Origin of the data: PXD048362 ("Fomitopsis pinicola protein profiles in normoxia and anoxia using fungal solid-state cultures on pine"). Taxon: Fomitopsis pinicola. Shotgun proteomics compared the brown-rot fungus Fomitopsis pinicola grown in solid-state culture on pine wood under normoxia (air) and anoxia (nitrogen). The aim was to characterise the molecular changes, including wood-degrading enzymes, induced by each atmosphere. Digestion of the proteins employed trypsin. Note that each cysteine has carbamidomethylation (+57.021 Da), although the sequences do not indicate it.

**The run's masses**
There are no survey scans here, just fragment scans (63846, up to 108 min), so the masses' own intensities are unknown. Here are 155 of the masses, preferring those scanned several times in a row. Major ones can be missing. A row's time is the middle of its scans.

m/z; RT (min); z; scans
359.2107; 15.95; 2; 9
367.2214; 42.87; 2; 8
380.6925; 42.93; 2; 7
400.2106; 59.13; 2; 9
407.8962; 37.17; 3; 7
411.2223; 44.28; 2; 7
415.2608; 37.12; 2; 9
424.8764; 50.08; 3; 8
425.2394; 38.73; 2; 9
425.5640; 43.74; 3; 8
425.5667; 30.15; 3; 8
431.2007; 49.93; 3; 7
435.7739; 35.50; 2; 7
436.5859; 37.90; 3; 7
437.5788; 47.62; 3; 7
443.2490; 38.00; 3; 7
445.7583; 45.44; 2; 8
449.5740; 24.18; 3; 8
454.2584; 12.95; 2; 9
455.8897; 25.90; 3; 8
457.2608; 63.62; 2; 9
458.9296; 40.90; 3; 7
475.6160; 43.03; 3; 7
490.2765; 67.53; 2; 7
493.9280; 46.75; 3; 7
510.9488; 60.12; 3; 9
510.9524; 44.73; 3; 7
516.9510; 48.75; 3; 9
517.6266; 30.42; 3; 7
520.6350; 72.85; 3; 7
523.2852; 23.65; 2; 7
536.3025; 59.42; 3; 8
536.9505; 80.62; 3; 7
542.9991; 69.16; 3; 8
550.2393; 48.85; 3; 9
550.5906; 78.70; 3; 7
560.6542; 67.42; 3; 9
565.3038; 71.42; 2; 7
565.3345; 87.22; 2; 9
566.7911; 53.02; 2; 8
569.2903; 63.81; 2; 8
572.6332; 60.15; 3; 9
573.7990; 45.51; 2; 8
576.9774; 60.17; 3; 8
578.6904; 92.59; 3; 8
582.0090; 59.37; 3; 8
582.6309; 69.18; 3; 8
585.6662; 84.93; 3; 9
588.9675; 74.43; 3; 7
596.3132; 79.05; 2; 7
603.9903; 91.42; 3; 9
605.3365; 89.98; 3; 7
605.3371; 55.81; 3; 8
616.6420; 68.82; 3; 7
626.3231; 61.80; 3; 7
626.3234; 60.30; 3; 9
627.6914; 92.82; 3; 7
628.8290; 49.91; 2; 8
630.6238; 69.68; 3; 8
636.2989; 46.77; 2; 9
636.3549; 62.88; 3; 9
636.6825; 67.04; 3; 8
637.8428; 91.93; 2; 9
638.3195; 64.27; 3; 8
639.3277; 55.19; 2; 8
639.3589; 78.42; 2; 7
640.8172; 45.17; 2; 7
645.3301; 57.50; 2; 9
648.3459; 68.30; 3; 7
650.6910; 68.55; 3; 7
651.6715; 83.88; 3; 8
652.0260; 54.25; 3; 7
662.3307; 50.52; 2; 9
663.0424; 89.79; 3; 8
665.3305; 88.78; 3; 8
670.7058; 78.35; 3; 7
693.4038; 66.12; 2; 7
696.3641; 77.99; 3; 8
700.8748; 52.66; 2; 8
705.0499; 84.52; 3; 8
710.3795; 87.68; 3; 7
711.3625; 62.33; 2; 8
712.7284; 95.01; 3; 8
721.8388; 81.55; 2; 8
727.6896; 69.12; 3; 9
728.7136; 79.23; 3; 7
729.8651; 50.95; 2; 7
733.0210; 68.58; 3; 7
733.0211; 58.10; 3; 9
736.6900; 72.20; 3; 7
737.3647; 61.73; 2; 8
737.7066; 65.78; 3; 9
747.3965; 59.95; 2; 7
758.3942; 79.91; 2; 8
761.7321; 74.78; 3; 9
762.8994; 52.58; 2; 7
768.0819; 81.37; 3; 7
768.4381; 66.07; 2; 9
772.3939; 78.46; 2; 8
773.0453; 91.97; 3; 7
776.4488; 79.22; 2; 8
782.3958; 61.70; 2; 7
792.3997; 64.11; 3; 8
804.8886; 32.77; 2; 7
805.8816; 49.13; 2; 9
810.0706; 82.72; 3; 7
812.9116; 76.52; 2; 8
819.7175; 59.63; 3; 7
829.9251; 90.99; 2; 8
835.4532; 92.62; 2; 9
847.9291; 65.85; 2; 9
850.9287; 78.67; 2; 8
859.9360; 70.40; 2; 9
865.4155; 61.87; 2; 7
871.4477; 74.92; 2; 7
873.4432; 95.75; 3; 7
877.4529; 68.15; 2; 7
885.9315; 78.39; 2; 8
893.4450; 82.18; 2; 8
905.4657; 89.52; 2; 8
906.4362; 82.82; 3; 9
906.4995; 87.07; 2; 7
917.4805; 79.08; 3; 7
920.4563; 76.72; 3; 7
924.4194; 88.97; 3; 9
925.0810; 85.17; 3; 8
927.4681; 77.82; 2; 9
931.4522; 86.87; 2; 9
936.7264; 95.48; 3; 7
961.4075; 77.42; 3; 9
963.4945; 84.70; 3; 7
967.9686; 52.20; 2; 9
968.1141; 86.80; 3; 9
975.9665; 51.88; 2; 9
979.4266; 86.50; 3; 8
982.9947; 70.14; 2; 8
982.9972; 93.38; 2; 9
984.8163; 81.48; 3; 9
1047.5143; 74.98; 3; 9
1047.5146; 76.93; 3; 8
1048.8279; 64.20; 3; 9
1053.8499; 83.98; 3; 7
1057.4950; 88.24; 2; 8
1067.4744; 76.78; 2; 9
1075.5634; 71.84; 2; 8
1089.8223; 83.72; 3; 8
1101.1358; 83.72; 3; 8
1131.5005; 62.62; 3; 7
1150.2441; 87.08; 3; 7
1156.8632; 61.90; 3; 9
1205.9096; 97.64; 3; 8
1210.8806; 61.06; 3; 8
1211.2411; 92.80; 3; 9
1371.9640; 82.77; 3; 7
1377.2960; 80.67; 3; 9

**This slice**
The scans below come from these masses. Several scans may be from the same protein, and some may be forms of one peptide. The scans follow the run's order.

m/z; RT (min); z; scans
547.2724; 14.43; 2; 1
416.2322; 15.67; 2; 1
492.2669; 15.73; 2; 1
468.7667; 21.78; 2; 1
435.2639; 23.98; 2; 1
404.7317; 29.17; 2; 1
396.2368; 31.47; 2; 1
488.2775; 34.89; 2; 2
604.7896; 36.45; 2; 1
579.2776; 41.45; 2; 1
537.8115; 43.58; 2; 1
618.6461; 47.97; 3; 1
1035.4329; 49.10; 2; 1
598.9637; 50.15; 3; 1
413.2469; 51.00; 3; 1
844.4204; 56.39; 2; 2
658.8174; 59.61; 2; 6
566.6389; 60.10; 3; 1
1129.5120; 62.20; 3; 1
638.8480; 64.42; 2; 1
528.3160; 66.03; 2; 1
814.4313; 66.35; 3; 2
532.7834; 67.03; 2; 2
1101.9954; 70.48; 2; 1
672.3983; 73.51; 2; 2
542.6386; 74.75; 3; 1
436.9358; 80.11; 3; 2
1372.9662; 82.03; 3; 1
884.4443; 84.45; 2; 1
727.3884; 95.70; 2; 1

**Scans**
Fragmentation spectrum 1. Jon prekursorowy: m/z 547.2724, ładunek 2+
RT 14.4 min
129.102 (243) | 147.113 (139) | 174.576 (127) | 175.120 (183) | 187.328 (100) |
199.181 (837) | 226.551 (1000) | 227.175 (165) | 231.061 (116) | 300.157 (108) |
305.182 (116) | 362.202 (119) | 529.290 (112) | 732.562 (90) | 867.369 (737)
Rank 1: LITSSDDGSAK
Assignment confidence: 90%
Competing matches: none close
Marked peaks:
- 129.102: y1-H2O
- 147.113: y1
- 199.181: a2
- 227.175: b2
- 231.061: int DD
- 305.182: y3
- 362.202: y4
- 867.369: y9

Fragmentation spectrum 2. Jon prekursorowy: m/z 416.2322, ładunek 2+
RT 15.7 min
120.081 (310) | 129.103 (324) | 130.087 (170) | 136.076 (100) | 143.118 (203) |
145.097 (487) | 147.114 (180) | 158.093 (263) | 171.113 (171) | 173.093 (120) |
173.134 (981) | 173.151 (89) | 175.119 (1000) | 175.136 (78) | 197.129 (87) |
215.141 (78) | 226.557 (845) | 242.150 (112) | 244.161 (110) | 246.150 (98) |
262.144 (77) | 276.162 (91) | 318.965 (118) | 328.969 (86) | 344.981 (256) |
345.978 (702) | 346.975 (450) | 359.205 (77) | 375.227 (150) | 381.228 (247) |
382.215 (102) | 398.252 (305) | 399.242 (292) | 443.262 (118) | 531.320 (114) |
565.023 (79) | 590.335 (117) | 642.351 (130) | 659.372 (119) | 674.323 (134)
Rank 1: TAQGVLDK
Assignment confidence: 99%
Competing matches: none close
Marked peaks:
- 129.103: y1-H2O
- 130.087: y1-NH3
- 145.097: a2
- 147.114: y1
- 173.093: b2
- 262.144: y2
- 375.227: y3
- 531.320: y5
- 642.351: y6-NH3
- 659.372: y6

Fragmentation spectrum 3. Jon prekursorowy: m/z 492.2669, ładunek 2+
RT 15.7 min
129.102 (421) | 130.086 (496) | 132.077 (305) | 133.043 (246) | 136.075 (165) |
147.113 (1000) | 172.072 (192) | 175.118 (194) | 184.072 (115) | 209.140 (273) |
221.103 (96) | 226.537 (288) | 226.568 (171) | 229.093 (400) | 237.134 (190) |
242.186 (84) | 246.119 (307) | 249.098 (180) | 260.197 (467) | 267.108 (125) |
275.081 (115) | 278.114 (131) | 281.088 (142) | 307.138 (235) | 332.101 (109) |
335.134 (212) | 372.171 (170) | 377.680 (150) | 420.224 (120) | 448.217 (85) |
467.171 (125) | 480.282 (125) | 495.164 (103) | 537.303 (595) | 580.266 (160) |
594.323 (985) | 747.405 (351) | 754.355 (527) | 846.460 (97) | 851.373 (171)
Rank 1: HVLSVGSER
Assignment confidence: 90%
Competing matches: none close
Marked peaks:
- 175.118: y1
- 209.140: a2
- 237.134: b2
- 448.217: y4
- 747.405: y7
- 846.460: y8
Likely also present: GGNCGGGYIK (2+), giving y1 147.113, b3 229.093, y2 260.197, y4 480.282, y5 537.303, y6 594.323, y7 754.355

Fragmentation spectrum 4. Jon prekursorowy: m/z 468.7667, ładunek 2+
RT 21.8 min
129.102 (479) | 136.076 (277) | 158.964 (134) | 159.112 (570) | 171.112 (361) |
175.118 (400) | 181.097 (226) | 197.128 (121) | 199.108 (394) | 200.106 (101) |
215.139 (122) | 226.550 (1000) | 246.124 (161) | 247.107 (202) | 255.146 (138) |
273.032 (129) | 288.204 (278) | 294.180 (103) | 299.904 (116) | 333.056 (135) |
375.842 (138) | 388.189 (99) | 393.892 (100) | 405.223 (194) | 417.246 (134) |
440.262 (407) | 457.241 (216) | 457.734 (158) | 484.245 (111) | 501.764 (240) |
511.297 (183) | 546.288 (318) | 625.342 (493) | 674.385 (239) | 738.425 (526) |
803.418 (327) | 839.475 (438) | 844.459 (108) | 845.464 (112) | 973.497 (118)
Rank 1: PTINAPAPR
Assignment confidence: 99%
Competing matches: none close
Marked peaks:
- 171.112: a2
- 175.118: y1
- 181.097: b2-H2O
- 199.108: b2
- 255.146: y2-NH3
- 294.180: b3-H2O
- 440.262: y4
- 511.297: y5
- 625.342: y6
- 738.425: y7
- 839.475: y8

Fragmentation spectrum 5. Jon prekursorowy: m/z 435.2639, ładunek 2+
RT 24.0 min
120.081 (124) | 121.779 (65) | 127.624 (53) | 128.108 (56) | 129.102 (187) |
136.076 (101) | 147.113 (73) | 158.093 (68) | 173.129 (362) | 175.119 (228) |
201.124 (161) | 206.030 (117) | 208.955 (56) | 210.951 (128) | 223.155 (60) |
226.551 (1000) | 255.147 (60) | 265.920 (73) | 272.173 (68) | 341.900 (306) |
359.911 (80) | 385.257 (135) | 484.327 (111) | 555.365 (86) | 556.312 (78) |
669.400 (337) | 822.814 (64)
Rank 1: VTNAVLPR
Assignment confidence: 99%
Competing matches: none close
Marked peaks:
- 158.093: y1-NH3
- 173.129: a2
- 175.119: y1
- 201.124: b2
- 255.147: y2-NH3
- 272.173: y2
- 385.257: y3
- 484.327: y4
- 555.365: y5
- 669.400: y6

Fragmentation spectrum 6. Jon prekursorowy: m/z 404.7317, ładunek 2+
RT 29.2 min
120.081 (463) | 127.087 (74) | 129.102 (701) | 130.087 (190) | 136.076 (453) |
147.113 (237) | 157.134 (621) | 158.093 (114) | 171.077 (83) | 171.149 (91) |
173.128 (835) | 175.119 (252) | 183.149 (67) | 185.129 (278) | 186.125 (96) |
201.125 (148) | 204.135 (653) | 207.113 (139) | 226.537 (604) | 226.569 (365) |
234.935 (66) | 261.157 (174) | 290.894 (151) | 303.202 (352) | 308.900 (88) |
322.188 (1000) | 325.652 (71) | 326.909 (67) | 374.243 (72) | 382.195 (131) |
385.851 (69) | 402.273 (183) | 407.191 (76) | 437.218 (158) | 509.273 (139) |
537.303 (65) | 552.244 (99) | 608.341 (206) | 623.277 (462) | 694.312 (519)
Rank 1: SLAYIGGK
Assignment confidence: 99%
Competing matches: none close
Marked peaks:
- 129.102: y1-H2O
- 130.087: y1-NH3
- 136.076: imm. Y
- 147.113: y1
- 173.128: a2
- 186.125: y2-H2O
- 201.125: b2
- 204.135: y2
- 261.157: y3
- 374.243: y4
- 537.303: y5
- 608.341: y6

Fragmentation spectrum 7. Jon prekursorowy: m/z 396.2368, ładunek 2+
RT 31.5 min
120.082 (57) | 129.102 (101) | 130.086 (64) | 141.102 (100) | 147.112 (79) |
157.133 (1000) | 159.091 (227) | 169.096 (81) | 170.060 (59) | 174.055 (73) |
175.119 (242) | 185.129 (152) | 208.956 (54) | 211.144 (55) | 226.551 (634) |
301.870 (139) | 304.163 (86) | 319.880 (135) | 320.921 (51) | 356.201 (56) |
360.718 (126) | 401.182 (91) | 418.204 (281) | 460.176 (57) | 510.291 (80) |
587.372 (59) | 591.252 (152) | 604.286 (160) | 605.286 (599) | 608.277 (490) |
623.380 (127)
Rank 1: APLYSIK
Assignment confidence: 75%
Competing matches: none close
Marked peaks:
- 129.102: y1-H2O
- 130.086: y1-NH3
- 141.102: a2
- 147.112: y1
- 169.096: b2
- 360.718: y6^2
- 510.291: y4
- 623.380: y5

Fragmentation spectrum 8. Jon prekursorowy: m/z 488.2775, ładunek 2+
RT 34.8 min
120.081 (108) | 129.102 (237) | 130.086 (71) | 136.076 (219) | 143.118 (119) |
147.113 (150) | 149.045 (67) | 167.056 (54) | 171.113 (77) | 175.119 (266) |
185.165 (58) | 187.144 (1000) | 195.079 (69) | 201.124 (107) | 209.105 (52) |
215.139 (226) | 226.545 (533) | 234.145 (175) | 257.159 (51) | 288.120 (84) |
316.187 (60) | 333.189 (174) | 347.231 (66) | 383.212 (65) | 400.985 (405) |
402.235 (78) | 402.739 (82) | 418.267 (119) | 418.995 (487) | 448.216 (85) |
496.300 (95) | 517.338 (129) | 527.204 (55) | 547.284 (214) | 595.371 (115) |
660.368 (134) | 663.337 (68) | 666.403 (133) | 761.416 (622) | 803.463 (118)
Rank 1: TITLVDSAR
Assignment confidence: 99%
Competing matches: none close
Marked peaks:
- 175.119: y1
- 187.144: a2
- 215.139: b2
- 316.187: b3
- 333.189: y3
- 448.216: y4
- 547.284: y5
- 660.368: y6
- 761.416: y7
Likely also present: QETDAIHAVLAHR (3+), giving y4 496.300, y5 595.371, y6 666.403, y7 803.463

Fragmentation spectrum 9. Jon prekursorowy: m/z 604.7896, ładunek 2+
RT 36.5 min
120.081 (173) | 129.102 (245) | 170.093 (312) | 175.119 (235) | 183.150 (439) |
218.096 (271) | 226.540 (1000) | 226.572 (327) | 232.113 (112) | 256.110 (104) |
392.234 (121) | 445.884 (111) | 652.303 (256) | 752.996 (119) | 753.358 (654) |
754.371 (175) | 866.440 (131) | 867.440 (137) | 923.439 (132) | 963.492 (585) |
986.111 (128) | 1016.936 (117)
Rank 1: NMPITGAAYDR
Assignment confidence: 99%
Competing matches: none close
Marked peaks:
- 175.119: y1
- 218.096: a2
- 652.303: y6
- 753.358: y7
- 866.440: y8
- 867.440: y8 13C
- 963.492: y9

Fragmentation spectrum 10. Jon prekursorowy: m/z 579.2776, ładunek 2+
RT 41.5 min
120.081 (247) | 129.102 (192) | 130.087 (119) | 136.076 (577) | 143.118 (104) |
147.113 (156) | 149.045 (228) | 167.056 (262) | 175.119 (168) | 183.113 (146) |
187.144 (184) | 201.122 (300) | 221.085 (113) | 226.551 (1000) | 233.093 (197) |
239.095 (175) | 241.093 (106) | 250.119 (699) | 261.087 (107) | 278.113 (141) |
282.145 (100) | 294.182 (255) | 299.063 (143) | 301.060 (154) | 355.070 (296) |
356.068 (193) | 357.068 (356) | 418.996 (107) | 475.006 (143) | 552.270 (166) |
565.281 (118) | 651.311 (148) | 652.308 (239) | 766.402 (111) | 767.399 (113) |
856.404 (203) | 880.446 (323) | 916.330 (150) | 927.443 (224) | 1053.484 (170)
Rank 1: NYNTIEEFK
Assignment confidence: 99%
Competing matches: none close
Marked peaks:
- 120.081: imm. F
- 129.102: y1-H2O
- 130.087: y1-NH3
- 136.076: imm. Y
- 147.113: y1
- 250.119: a2
- 261.087: b2-NH3
- 278.113: b2
- 294.182: y2
- 552.270: y4
- 766.402: y6
- 880.446: y7

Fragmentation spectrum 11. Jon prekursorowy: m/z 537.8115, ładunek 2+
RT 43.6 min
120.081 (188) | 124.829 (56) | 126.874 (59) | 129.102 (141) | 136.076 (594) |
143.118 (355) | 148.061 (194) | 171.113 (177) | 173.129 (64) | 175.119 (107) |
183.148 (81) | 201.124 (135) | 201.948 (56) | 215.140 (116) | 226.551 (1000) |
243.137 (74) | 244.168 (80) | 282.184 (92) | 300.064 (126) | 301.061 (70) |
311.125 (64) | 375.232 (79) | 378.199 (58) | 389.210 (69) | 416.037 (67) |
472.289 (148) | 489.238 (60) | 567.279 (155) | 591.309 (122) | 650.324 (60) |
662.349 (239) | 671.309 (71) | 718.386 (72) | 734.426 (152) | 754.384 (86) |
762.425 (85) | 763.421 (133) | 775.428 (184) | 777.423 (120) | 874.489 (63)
Rank 1: LSVLASEVTR
Assignment confidence: 99%
Competing matches: none close
Marked peaks:
- 173.129: a2
- 175.119: y1
- 201.124: b2
- 282.184: b3-H2O
- 375.232: y3
- 591.309: y5
- 662.349: y6
- 775.428: y7
- 874.489: y8

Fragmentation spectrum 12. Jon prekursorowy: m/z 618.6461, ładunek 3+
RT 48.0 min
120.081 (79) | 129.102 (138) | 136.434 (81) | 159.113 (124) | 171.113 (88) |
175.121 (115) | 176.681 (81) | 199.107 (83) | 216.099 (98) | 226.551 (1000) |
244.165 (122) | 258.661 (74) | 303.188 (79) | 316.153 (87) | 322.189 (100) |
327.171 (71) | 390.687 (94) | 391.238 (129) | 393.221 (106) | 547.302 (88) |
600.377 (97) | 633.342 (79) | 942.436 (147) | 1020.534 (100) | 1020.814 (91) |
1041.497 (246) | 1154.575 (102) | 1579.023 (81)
Rank 1: TPSVDTVIVDGHEVTER
Assignment confidence: 90%
Competing matches: none close
Marked peaks:
- 171.113: a2
- 175.121: y1
- 199.107: b2
- 316.153: int VDT
- 942.436: y8
- 1041.497: y9
- 1154.575: y10

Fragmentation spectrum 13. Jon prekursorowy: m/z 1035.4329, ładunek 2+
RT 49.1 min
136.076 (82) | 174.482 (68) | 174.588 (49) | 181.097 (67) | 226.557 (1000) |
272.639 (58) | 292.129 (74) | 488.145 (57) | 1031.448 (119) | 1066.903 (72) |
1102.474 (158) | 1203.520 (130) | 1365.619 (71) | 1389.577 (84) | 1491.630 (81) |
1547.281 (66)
Rank 1: YQCQTWTAGGNAAYCYR
Assignment confidence: 90%
Competing matches: none close
Marked peaks:
- 136.076: imm. Y
- 292.129: b2
- 1102.474: y10
- 1203.520: y11

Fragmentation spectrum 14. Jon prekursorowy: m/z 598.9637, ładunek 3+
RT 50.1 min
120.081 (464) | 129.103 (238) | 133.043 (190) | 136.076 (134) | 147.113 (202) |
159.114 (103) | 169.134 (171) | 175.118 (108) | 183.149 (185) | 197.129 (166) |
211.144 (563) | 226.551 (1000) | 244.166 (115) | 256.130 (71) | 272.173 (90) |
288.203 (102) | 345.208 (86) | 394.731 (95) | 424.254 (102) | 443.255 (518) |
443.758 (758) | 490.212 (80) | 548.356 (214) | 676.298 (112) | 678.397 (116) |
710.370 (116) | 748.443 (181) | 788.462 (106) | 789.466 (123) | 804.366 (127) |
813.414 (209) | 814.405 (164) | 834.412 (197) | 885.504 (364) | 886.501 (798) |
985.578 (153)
Rank 1: FNREEQENAEFLLR
Assignment confidence: 90%
Competing matches: none close
Marked peaks:
- 120.081: imm. F
- 175.118: y1
- 288.203: y2
- 548.356: y4
- 676.298: b5
- 748.443: y6
- 804.366: b6

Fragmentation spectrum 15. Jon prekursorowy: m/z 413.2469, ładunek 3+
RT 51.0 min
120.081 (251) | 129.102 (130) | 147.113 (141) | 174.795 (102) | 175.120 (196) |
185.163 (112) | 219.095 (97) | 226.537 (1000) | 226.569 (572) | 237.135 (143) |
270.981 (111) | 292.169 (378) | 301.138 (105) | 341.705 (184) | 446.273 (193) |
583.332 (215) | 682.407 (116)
Rank 1: ESLLLVHSLAR
Assignment confidence: 90%
Competing matches: none close
Marked peaks:
- 175.120: y1
- 292.169: y5^2
- 341.705: y6^2
- 446.273: y4
- 583.332: y5
- 682.407: y6

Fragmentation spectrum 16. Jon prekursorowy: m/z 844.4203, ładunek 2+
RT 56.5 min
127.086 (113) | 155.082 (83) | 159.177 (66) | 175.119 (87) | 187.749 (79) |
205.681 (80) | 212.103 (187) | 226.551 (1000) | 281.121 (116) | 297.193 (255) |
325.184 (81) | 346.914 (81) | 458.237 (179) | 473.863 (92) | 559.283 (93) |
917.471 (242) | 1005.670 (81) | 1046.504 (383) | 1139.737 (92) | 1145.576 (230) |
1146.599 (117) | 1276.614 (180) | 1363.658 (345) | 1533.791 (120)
Rank 1: GPGLSMVESTAVTPEGR
Assignment confidence: 99%
Competing matches: none close
Marked peaks:
- 127.086: a2
- 155.082: b2
- 175.119: y1
- 212.103: b3
- 297.193: a4
- 325.184: b4
- 458.237: y4
- 559.283: y5
- 917.471: y9
- 1046.504: y10
- 1145.576: y11
- 1276.614: y12
- 1363.658: y13

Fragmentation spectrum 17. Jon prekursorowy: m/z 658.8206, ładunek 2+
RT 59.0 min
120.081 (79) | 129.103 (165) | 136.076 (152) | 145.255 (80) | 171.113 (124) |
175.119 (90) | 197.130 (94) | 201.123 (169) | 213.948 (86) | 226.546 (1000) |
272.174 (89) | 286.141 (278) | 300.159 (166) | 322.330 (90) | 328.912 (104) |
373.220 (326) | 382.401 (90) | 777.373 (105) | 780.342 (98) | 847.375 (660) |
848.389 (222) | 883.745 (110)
Rank 1: VADLAPMMDPTR
Assignment confidence: 90%
Competing matches: none close
Marked peaks:
- 171.113: b2
- 175.119: y1
- 286.141: b3
- 373.220: y3
- 847.375: y7

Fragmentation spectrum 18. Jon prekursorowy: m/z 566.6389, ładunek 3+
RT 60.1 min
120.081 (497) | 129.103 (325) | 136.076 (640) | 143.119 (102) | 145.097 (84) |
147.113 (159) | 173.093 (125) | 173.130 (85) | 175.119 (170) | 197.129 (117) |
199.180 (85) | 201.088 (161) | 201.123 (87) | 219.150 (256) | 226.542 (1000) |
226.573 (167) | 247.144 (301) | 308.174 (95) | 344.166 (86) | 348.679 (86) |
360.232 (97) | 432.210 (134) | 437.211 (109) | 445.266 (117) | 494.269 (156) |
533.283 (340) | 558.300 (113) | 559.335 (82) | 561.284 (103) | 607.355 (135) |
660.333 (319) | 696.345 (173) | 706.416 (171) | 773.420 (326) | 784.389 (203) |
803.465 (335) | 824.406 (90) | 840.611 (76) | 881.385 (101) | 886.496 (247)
Rank 1: IHGGPAYQAPFAELVK
Assignment confidence: 99%
Competing matches: none close
Marked peaks:
- 120.081: imm. F
- 129.103: y1-H2O
- 136.076: imm. Y
- 147.113: y1
- 308.174: b3
- 348.679: b7^2
- 533.283: b6
- 561.284: b11-H2O^2
- 696.345: b7
- 706.416: y6
- 784.389: y15-NH3^2
- 803.465: y7
- 824.406: b8

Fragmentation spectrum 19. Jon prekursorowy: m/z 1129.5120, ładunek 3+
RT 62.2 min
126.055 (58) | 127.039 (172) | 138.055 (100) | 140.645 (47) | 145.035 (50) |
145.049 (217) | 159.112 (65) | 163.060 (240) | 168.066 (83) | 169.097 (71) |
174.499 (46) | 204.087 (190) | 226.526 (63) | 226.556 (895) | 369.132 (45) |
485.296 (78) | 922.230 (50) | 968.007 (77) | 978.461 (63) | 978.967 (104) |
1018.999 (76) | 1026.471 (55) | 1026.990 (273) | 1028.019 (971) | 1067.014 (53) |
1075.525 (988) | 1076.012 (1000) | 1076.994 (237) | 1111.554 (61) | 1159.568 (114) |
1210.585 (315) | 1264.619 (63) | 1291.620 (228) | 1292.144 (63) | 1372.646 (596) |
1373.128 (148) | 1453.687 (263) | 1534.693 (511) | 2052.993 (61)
Rank 1: no reliable match

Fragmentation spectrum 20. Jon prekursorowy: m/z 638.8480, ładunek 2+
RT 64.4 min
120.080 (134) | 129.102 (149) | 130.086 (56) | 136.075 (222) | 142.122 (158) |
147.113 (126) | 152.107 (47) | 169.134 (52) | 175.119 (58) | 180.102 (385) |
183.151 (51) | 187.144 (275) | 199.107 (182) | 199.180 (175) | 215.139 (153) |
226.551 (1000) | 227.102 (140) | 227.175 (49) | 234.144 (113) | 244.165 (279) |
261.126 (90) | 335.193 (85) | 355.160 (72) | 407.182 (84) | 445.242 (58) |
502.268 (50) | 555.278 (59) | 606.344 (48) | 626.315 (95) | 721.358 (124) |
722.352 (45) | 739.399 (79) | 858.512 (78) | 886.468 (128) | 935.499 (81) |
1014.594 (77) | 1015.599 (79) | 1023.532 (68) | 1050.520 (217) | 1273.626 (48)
Rank 1: IIDTIDNAFVR
Assignment confidence: 99%
Competing matches: none close
Marked peaks:
- 120.080: imm. F
- 175.119: y1
- 199.180: a2
- 227.175: b2
- 606.344: y5
- 721.358: y6
- 935.499: y8
- 1050.520: y9
Likely also present: LTPEQASYHFLAGYTSK (3+), giving y1 147.113, b2 215.139, y2 234.144, y3 335.193, y5 555.278, y6 626.315, y7 739.399, y8 886.468, y9 1023.532, y11 1273.626

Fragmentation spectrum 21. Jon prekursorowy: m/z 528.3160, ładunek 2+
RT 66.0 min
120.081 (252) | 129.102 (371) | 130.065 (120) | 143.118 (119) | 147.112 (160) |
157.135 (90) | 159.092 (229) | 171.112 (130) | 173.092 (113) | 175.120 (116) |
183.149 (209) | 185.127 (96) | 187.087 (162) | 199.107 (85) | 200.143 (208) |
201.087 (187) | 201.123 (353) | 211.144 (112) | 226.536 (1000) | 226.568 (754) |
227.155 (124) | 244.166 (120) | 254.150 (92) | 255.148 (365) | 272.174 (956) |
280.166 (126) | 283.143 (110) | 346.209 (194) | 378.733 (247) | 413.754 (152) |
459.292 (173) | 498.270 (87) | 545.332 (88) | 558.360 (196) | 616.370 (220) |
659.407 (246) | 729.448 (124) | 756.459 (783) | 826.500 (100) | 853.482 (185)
Rank 1: WLPTVLGAAK
Assignment confidence: 99%
Competing matches: none close
Marked peaks:
- 129.102: y1-H2O
- 147.112: y1
- 159.092: imm. W
- 201.123: y2-NH3
- 272.174: a2
- 346.209: y4
- 378.733: y8^2
- 459.292: y5
- 498.270: b4
- 558.360: y6
- 659.407: y7
- 756.459: y8

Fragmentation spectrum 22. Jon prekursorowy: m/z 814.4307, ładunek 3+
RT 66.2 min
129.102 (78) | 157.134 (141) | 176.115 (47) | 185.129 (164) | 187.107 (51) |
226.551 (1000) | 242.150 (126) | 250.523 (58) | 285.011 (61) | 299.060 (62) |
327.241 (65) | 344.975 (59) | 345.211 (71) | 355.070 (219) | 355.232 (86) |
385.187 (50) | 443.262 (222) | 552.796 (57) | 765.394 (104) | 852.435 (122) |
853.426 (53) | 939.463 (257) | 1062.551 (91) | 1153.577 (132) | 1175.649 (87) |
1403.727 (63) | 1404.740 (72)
Rank 1: LAGLLADHGVDLLDVSSGGAHPAQK
Assignment confidence: 90%
Competing matches: none close
Marked peaks:
- 129.102: y1-H2O
- 157.134: a2
- 185.129: b2
- 187.107: int VS
- 242.150: b3
- 327.241: a4
- 355.232: b4
- 443.262: y4
- 765.394: y8
- 852.435: y9
- 939.463: y10
- 1062.551: b11
- 1153.577: y12
- 1175.649: b12
- 1403.727: b14
- 1404.740: b14 13C

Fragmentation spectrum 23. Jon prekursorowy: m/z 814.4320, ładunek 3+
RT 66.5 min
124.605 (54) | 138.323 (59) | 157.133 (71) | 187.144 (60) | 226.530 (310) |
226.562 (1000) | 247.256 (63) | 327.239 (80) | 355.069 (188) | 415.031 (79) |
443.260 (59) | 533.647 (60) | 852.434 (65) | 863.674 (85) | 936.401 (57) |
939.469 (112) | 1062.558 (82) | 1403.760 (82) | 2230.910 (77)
The same precursor as scan 22 and at about the same time. The peaks in common include that scan's b11, y4, y9 and y10.
Rank 1: LAGLLADHGVDLLDVSSGGAHPAQK
Assignment confidence: 60%
Competing matches: none close
Marked peaks:
- 157.133: a2
- 443.260: y4
- 852.434: y9
- 939.469: y10
- 1062.558: b11
- 1403.760: b14

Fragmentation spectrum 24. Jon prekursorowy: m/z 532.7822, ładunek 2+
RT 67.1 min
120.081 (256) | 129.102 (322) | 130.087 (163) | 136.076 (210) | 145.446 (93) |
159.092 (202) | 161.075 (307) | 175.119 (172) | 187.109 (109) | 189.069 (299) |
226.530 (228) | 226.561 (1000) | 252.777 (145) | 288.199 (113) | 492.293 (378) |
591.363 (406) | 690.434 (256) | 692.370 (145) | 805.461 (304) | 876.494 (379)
Rank 1: GMADVVFIGR
Assignment confidence: 99%
Competing matches: none close
Marked peaks:
- 120.081: imm. F
- 161.075: a2
- 175.119: y1
- 189.069: b2
- 492.293: y4
- 591.363: y5
- 690.434: y6
- 805.461: y7
- 876.494: y8

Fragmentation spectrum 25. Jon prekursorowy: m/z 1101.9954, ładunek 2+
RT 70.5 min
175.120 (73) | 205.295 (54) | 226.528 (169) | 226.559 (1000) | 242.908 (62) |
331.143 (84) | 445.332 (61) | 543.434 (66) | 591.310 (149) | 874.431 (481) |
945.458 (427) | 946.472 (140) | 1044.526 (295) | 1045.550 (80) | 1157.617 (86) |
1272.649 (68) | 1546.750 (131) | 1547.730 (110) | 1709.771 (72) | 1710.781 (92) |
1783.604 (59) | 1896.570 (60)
Rank 1: LGCYYCNDIVAPADSLTDR
Assignment confidence: 99%
Competing matches: none close
Marked peaks:
- 175.120: y1
- 331.143: b3
- 591.310: y5
- 874.431: y8
- 945.458: y9
- 1044.526: y10
- 1157.617: y11
- 1272.649: y12
- 1709.771: y15
- 1710.781: y15 13C

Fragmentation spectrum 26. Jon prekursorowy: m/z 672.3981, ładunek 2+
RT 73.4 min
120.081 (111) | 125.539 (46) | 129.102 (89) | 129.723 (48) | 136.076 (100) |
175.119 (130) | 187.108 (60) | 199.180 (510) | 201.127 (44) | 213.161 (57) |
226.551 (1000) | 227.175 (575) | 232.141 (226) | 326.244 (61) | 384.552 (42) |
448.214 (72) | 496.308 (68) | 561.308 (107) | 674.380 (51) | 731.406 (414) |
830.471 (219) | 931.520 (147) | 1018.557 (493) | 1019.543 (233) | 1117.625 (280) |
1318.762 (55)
Rank 1: LLVSTVGLITDGR
Assignment confidence: 99%
Competing matches: none close
Marked peaks:
- 175.119: y1
- 187.108: int VS
- 199.180: a2
- 213.161: int LV
- 227.175: b2
- 232.141: y2
- 326.244: b3
- 448.214: y4
- 496.308: b5-H2O
- 674.380: y6
- 731.406: y7
- 830.471: y8
- 931.520: y9
- 1018.557: y10
- 1117.625: y11

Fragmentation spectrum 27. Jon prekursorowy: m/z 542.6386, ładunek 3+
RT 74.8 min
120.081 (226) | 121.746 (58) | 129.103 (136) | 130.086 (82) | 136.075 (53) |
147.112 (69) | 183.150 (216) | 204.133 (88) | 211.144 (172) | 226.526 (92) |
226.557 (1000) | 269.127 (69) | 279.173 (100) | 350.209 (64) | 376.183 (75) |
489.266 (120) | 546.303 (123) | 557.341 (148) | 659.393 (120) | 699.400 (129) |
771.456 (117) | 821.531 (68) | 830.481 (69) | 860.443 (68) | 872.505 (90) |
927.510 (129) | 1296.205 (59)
Rank 1: FRIELPGNPILGDGK
Assignment confidence: 99%
Competing matches: none close
Marked peaks:
- 120.081: imm. F
- 129.103: y1-H2O
- 130.086: y1-NH3
- 147.112: y1
- 204.133: y2
- 269.127: int PGN
- 350.209: y7^2
- 376.183: y4
- 489.266: y5
- 546.303: b4
- 659.393: b5
- 699.400: y7
- 927.510: b8

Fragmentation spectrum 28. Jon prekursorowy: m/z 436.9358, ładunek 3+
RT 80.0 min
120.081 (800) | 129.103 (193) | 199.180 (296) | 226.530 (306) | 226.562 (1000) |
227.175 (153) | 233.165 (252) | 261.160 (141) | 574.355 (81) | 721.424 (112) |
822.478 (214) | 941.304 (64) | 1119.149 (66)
Rank 1: FLLITFADLKK
Assignment confidence: 45%
Competing matches: FLLLTFADLKK - 45%
Marked peaks, taking the likeliest candidate:
- 120.081: imm. F
- 129.103: y1-H2O
- 199.180: int LL-CO
- 227.175: int LL
- 233.165: a2
- 261.160: b2
- 574.355: y5
- 721.424: y6
- 822.478: y7

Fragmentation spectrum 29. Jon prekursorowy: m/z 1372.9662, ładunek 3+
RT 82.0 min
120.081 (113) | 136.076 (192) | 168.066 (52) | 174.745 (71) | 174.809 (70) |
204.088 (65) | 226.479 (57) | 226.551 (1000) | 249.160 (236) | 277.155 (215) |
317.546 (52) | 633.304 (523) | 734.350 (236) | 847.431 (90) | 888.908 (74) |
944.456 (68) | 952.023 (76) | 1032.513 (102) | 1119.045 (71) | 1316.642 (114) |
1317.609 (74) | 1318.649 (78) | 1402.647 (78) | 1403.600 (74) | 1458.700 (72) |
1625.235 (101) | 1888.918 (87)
Rank 1: unidentified

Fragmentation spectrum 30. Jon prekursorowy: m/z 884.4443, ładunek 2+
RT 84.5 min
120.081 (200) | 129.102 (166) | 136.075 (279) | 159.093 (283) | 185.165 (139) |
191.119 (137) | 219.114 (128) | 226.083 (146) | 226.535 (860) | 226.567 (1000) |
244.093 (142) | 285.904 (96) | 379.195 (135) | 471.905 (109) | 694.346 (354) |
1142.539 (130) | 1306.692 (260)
Rank 1: AFNEPGYLETLTGLDK
Assignment confidence: 60%
Competing matches: none close
Marked peaks:
- 120.081: imm. F
- 129.102: y1-H2O
- 136.075: imm. Y
- 191.119: a2
- 219.114: b2
- 1306.692: y12

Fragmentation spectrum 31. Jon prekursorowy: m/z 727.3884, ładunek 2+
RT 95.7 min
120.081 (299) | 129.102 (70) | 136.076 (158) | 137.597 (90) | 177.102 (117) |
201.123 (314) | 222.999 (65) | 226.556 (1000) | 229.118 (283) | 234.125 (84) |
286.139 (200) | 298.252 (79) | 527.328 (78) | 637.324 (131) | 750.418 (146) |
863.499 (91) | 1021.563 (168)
Rank 1: DLGFGTILNFQTK
Assignment confidence: 99%
Competing matches: none close
Marked peaks:
- 120.081: imm. F
- 129.102: y1-H2O
- 201.123: a2
- 229.118: b2
- 286.139: b3
- 637.324: y5
- 750.418: y6
- 863.499: y7
- 1021.563: y9

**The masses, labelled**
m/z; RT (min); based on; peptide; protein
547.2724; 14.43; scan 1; LITSSDDGSAK; Uncharacterized protein (S8FCH9)
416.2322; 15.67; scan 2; TAQGVLDK; NADH:flavin oxidoreductase/NADH oxidase N-terminal domain-containing protein (S8EJL0)
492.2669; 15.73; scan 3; HVLSVGSER; Uncharacterized protein (S8FCH9)
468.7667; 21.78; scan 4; PTINAPAPR; NADH:flavin oxidoreductase/NADH oxidase N-terminal domain-containing protein (S8EJL0)
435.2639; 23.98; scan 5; VTNAVLPR; NAD-binding protein (S8DZ23)
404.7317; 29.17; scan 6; SLAYIGGK; 1,3-beta-glucan synthase (S8EG21)
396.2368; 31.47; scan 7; APLYSIK (uncertain); 1,3-beta-glucan synthase (S8EG21), if the peptide is right
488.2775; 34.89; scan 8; TITLVDSAR; Ubiquitin-like modifier-activating enzyme ATG7 (S8EGC3)
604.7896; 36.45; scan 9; NMPITGAAYDR; Ubiquitin-like modifier-activating enzyme ATG7 (S8EGC3)
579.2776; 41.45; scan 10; NYNTIEEFK; Ubiquitin-like modifier-activating enzyme ATG7 (S8EGC3)
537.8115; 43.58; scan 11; LSVLASEVTR; histidine kinase (S8F535)
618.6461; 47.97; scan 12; TPSVDTVIVDGHEVTER; histidine kinase (S8F535)
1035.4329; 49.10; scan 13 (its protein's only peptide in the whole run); YQCQTWTAGGNAAYCYR; Carboxylic ester hydrolase (A0A165Q9T4) (rests on one peptide)
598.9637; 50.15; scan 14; FNREEQENAEFLLR; 1,3-beta-glucan synthase (S8EG21)
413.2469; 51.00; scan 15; ESLLLVHSLAR; histidine kinase (S8F535)
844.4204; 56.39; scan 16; GPGLSMVESTAVTPEGR; NADH:flavin oxidoreductase/NADH oxidase N-terminal domain-containing protein (S8EJL0)
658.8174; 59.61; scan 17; VADLAPMMDPTR; Ubiquitin-like modifier-activating enzyme ATG7 (S8EGC3)
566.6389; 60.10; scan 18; IHGGPAYQAPFAELVK; NADH:flavin oxidoreductase/NADH oxidase N-terminal domain-containing protein (S8EJL0)
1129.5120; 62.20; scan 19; unassigned; -
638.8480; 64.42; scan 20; IIDTIDNAFVR; NAD-binding protein (S8DZ23)
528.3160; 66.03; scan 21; WLPTVLGAAK; Ubiquitin-like modifier-activating enzyme ATG7 (S8EGC3)
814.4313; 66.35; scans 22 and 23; LAGLLADHGVDLLDVSSGGAHPAQK; NADH:flavin oxidoreductase/NADH oxidase N-terminal domain-containing protein (S8EJL0)
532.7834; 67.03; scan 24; GMADVVFIGR; NADH:flavin oxidoreductase/NADH oxidase N-terminal domain-containing protein (S8EJL0)
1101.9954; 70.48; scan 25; LGCYYCNDIVAPADSLTDR; Ubiquitin-like modifier-activating enzyme ATG7 (S8EGC3)
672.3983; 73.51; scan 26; LLVSTVGLITDGR; NADH:flavin oxidoreductase/NADH oxidase N-terminal domain-containing protein (S8EJL0)
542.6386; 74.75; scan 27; FRIELPGNPILGDGK; 1,3-beta-glucan synthase (S8EG21)
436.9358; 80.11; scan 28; FLLITFADLKK (I or L uncertain); Ubiquitin-like modifier-activating enzyme ATG7 (S8EGC3)
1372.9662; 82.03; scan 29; unassigned; -
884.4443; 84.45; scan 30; AFNEPGYLETLTGLDK (uncertain); Ubiquitin-like modifier-activating enzyme ATG7 (S8EGC3), if the peptide is right
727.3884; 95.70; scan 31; DLGFGTILNFQTK; 1,3-beta-glucan synthase (S8EG21)

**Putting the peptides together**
- Scans 1 and 3: 2 peptides of Uncharacterized protein (FOMPIDRAFT_54144, S8FCH9, Fomitopsis schrenkii). These scans cover residues 438-448 and 479-487 of its 591 residues.
- Scans 2, 4, 16, 18, 22, 24 and 26: 7 peptides of NADH:flavin oxidoreductase/NADH oxidase N-terminal domain-containing protein (FOMPIDRAFT_43421, S8EJL0, Fomitopsis schrenkii). These scans cover residues 2-10, 80-96, 288-328 and 335-365 of its 414 residues. Scan 23 may belong here too.
- Scans 5 and 20: 2 peptides of NAD-binding protein (FOMPIDRAFT_147669, S8DZ23, Fomitopsis schrenkii). These scans cover residues 117-124 and 210-220 of its 290 residues.
- Scans 6, 14, 27 and 31: 4 peptides of 1,3-beta-glucan synthase (FOMPIDRAFT_78799, S8EG21, Fomitopsis schrenkii). These scans cover residues 959-972, 1018-1032, 1131-1138 and 1197-1209 of its 1777 residues. Scan 7 may belong here too.
- Scans 8, 9, 10, 17, 21, 25 and 28: 7 peptides of Ubiquitin-like modifier-activating enzyme ATG7 (FOMPIDRAFT_1022889, S8EGC3, Fomitopsis schrenkii). These scans cover residues 89-97, 128-138, 308-319, 373-381, 472-481, 515-533 and 608-618 of its 682 residues. Scan 30 may belong here too.
- Scans 11, 12 and 15: 3 peptides of histidine kinase (FOMPIDRAFT_50286, S8F535, Fomitopsis schrenkii). These scans cover residues 332-341, 658-668 and 912-928 of its 1161 residues.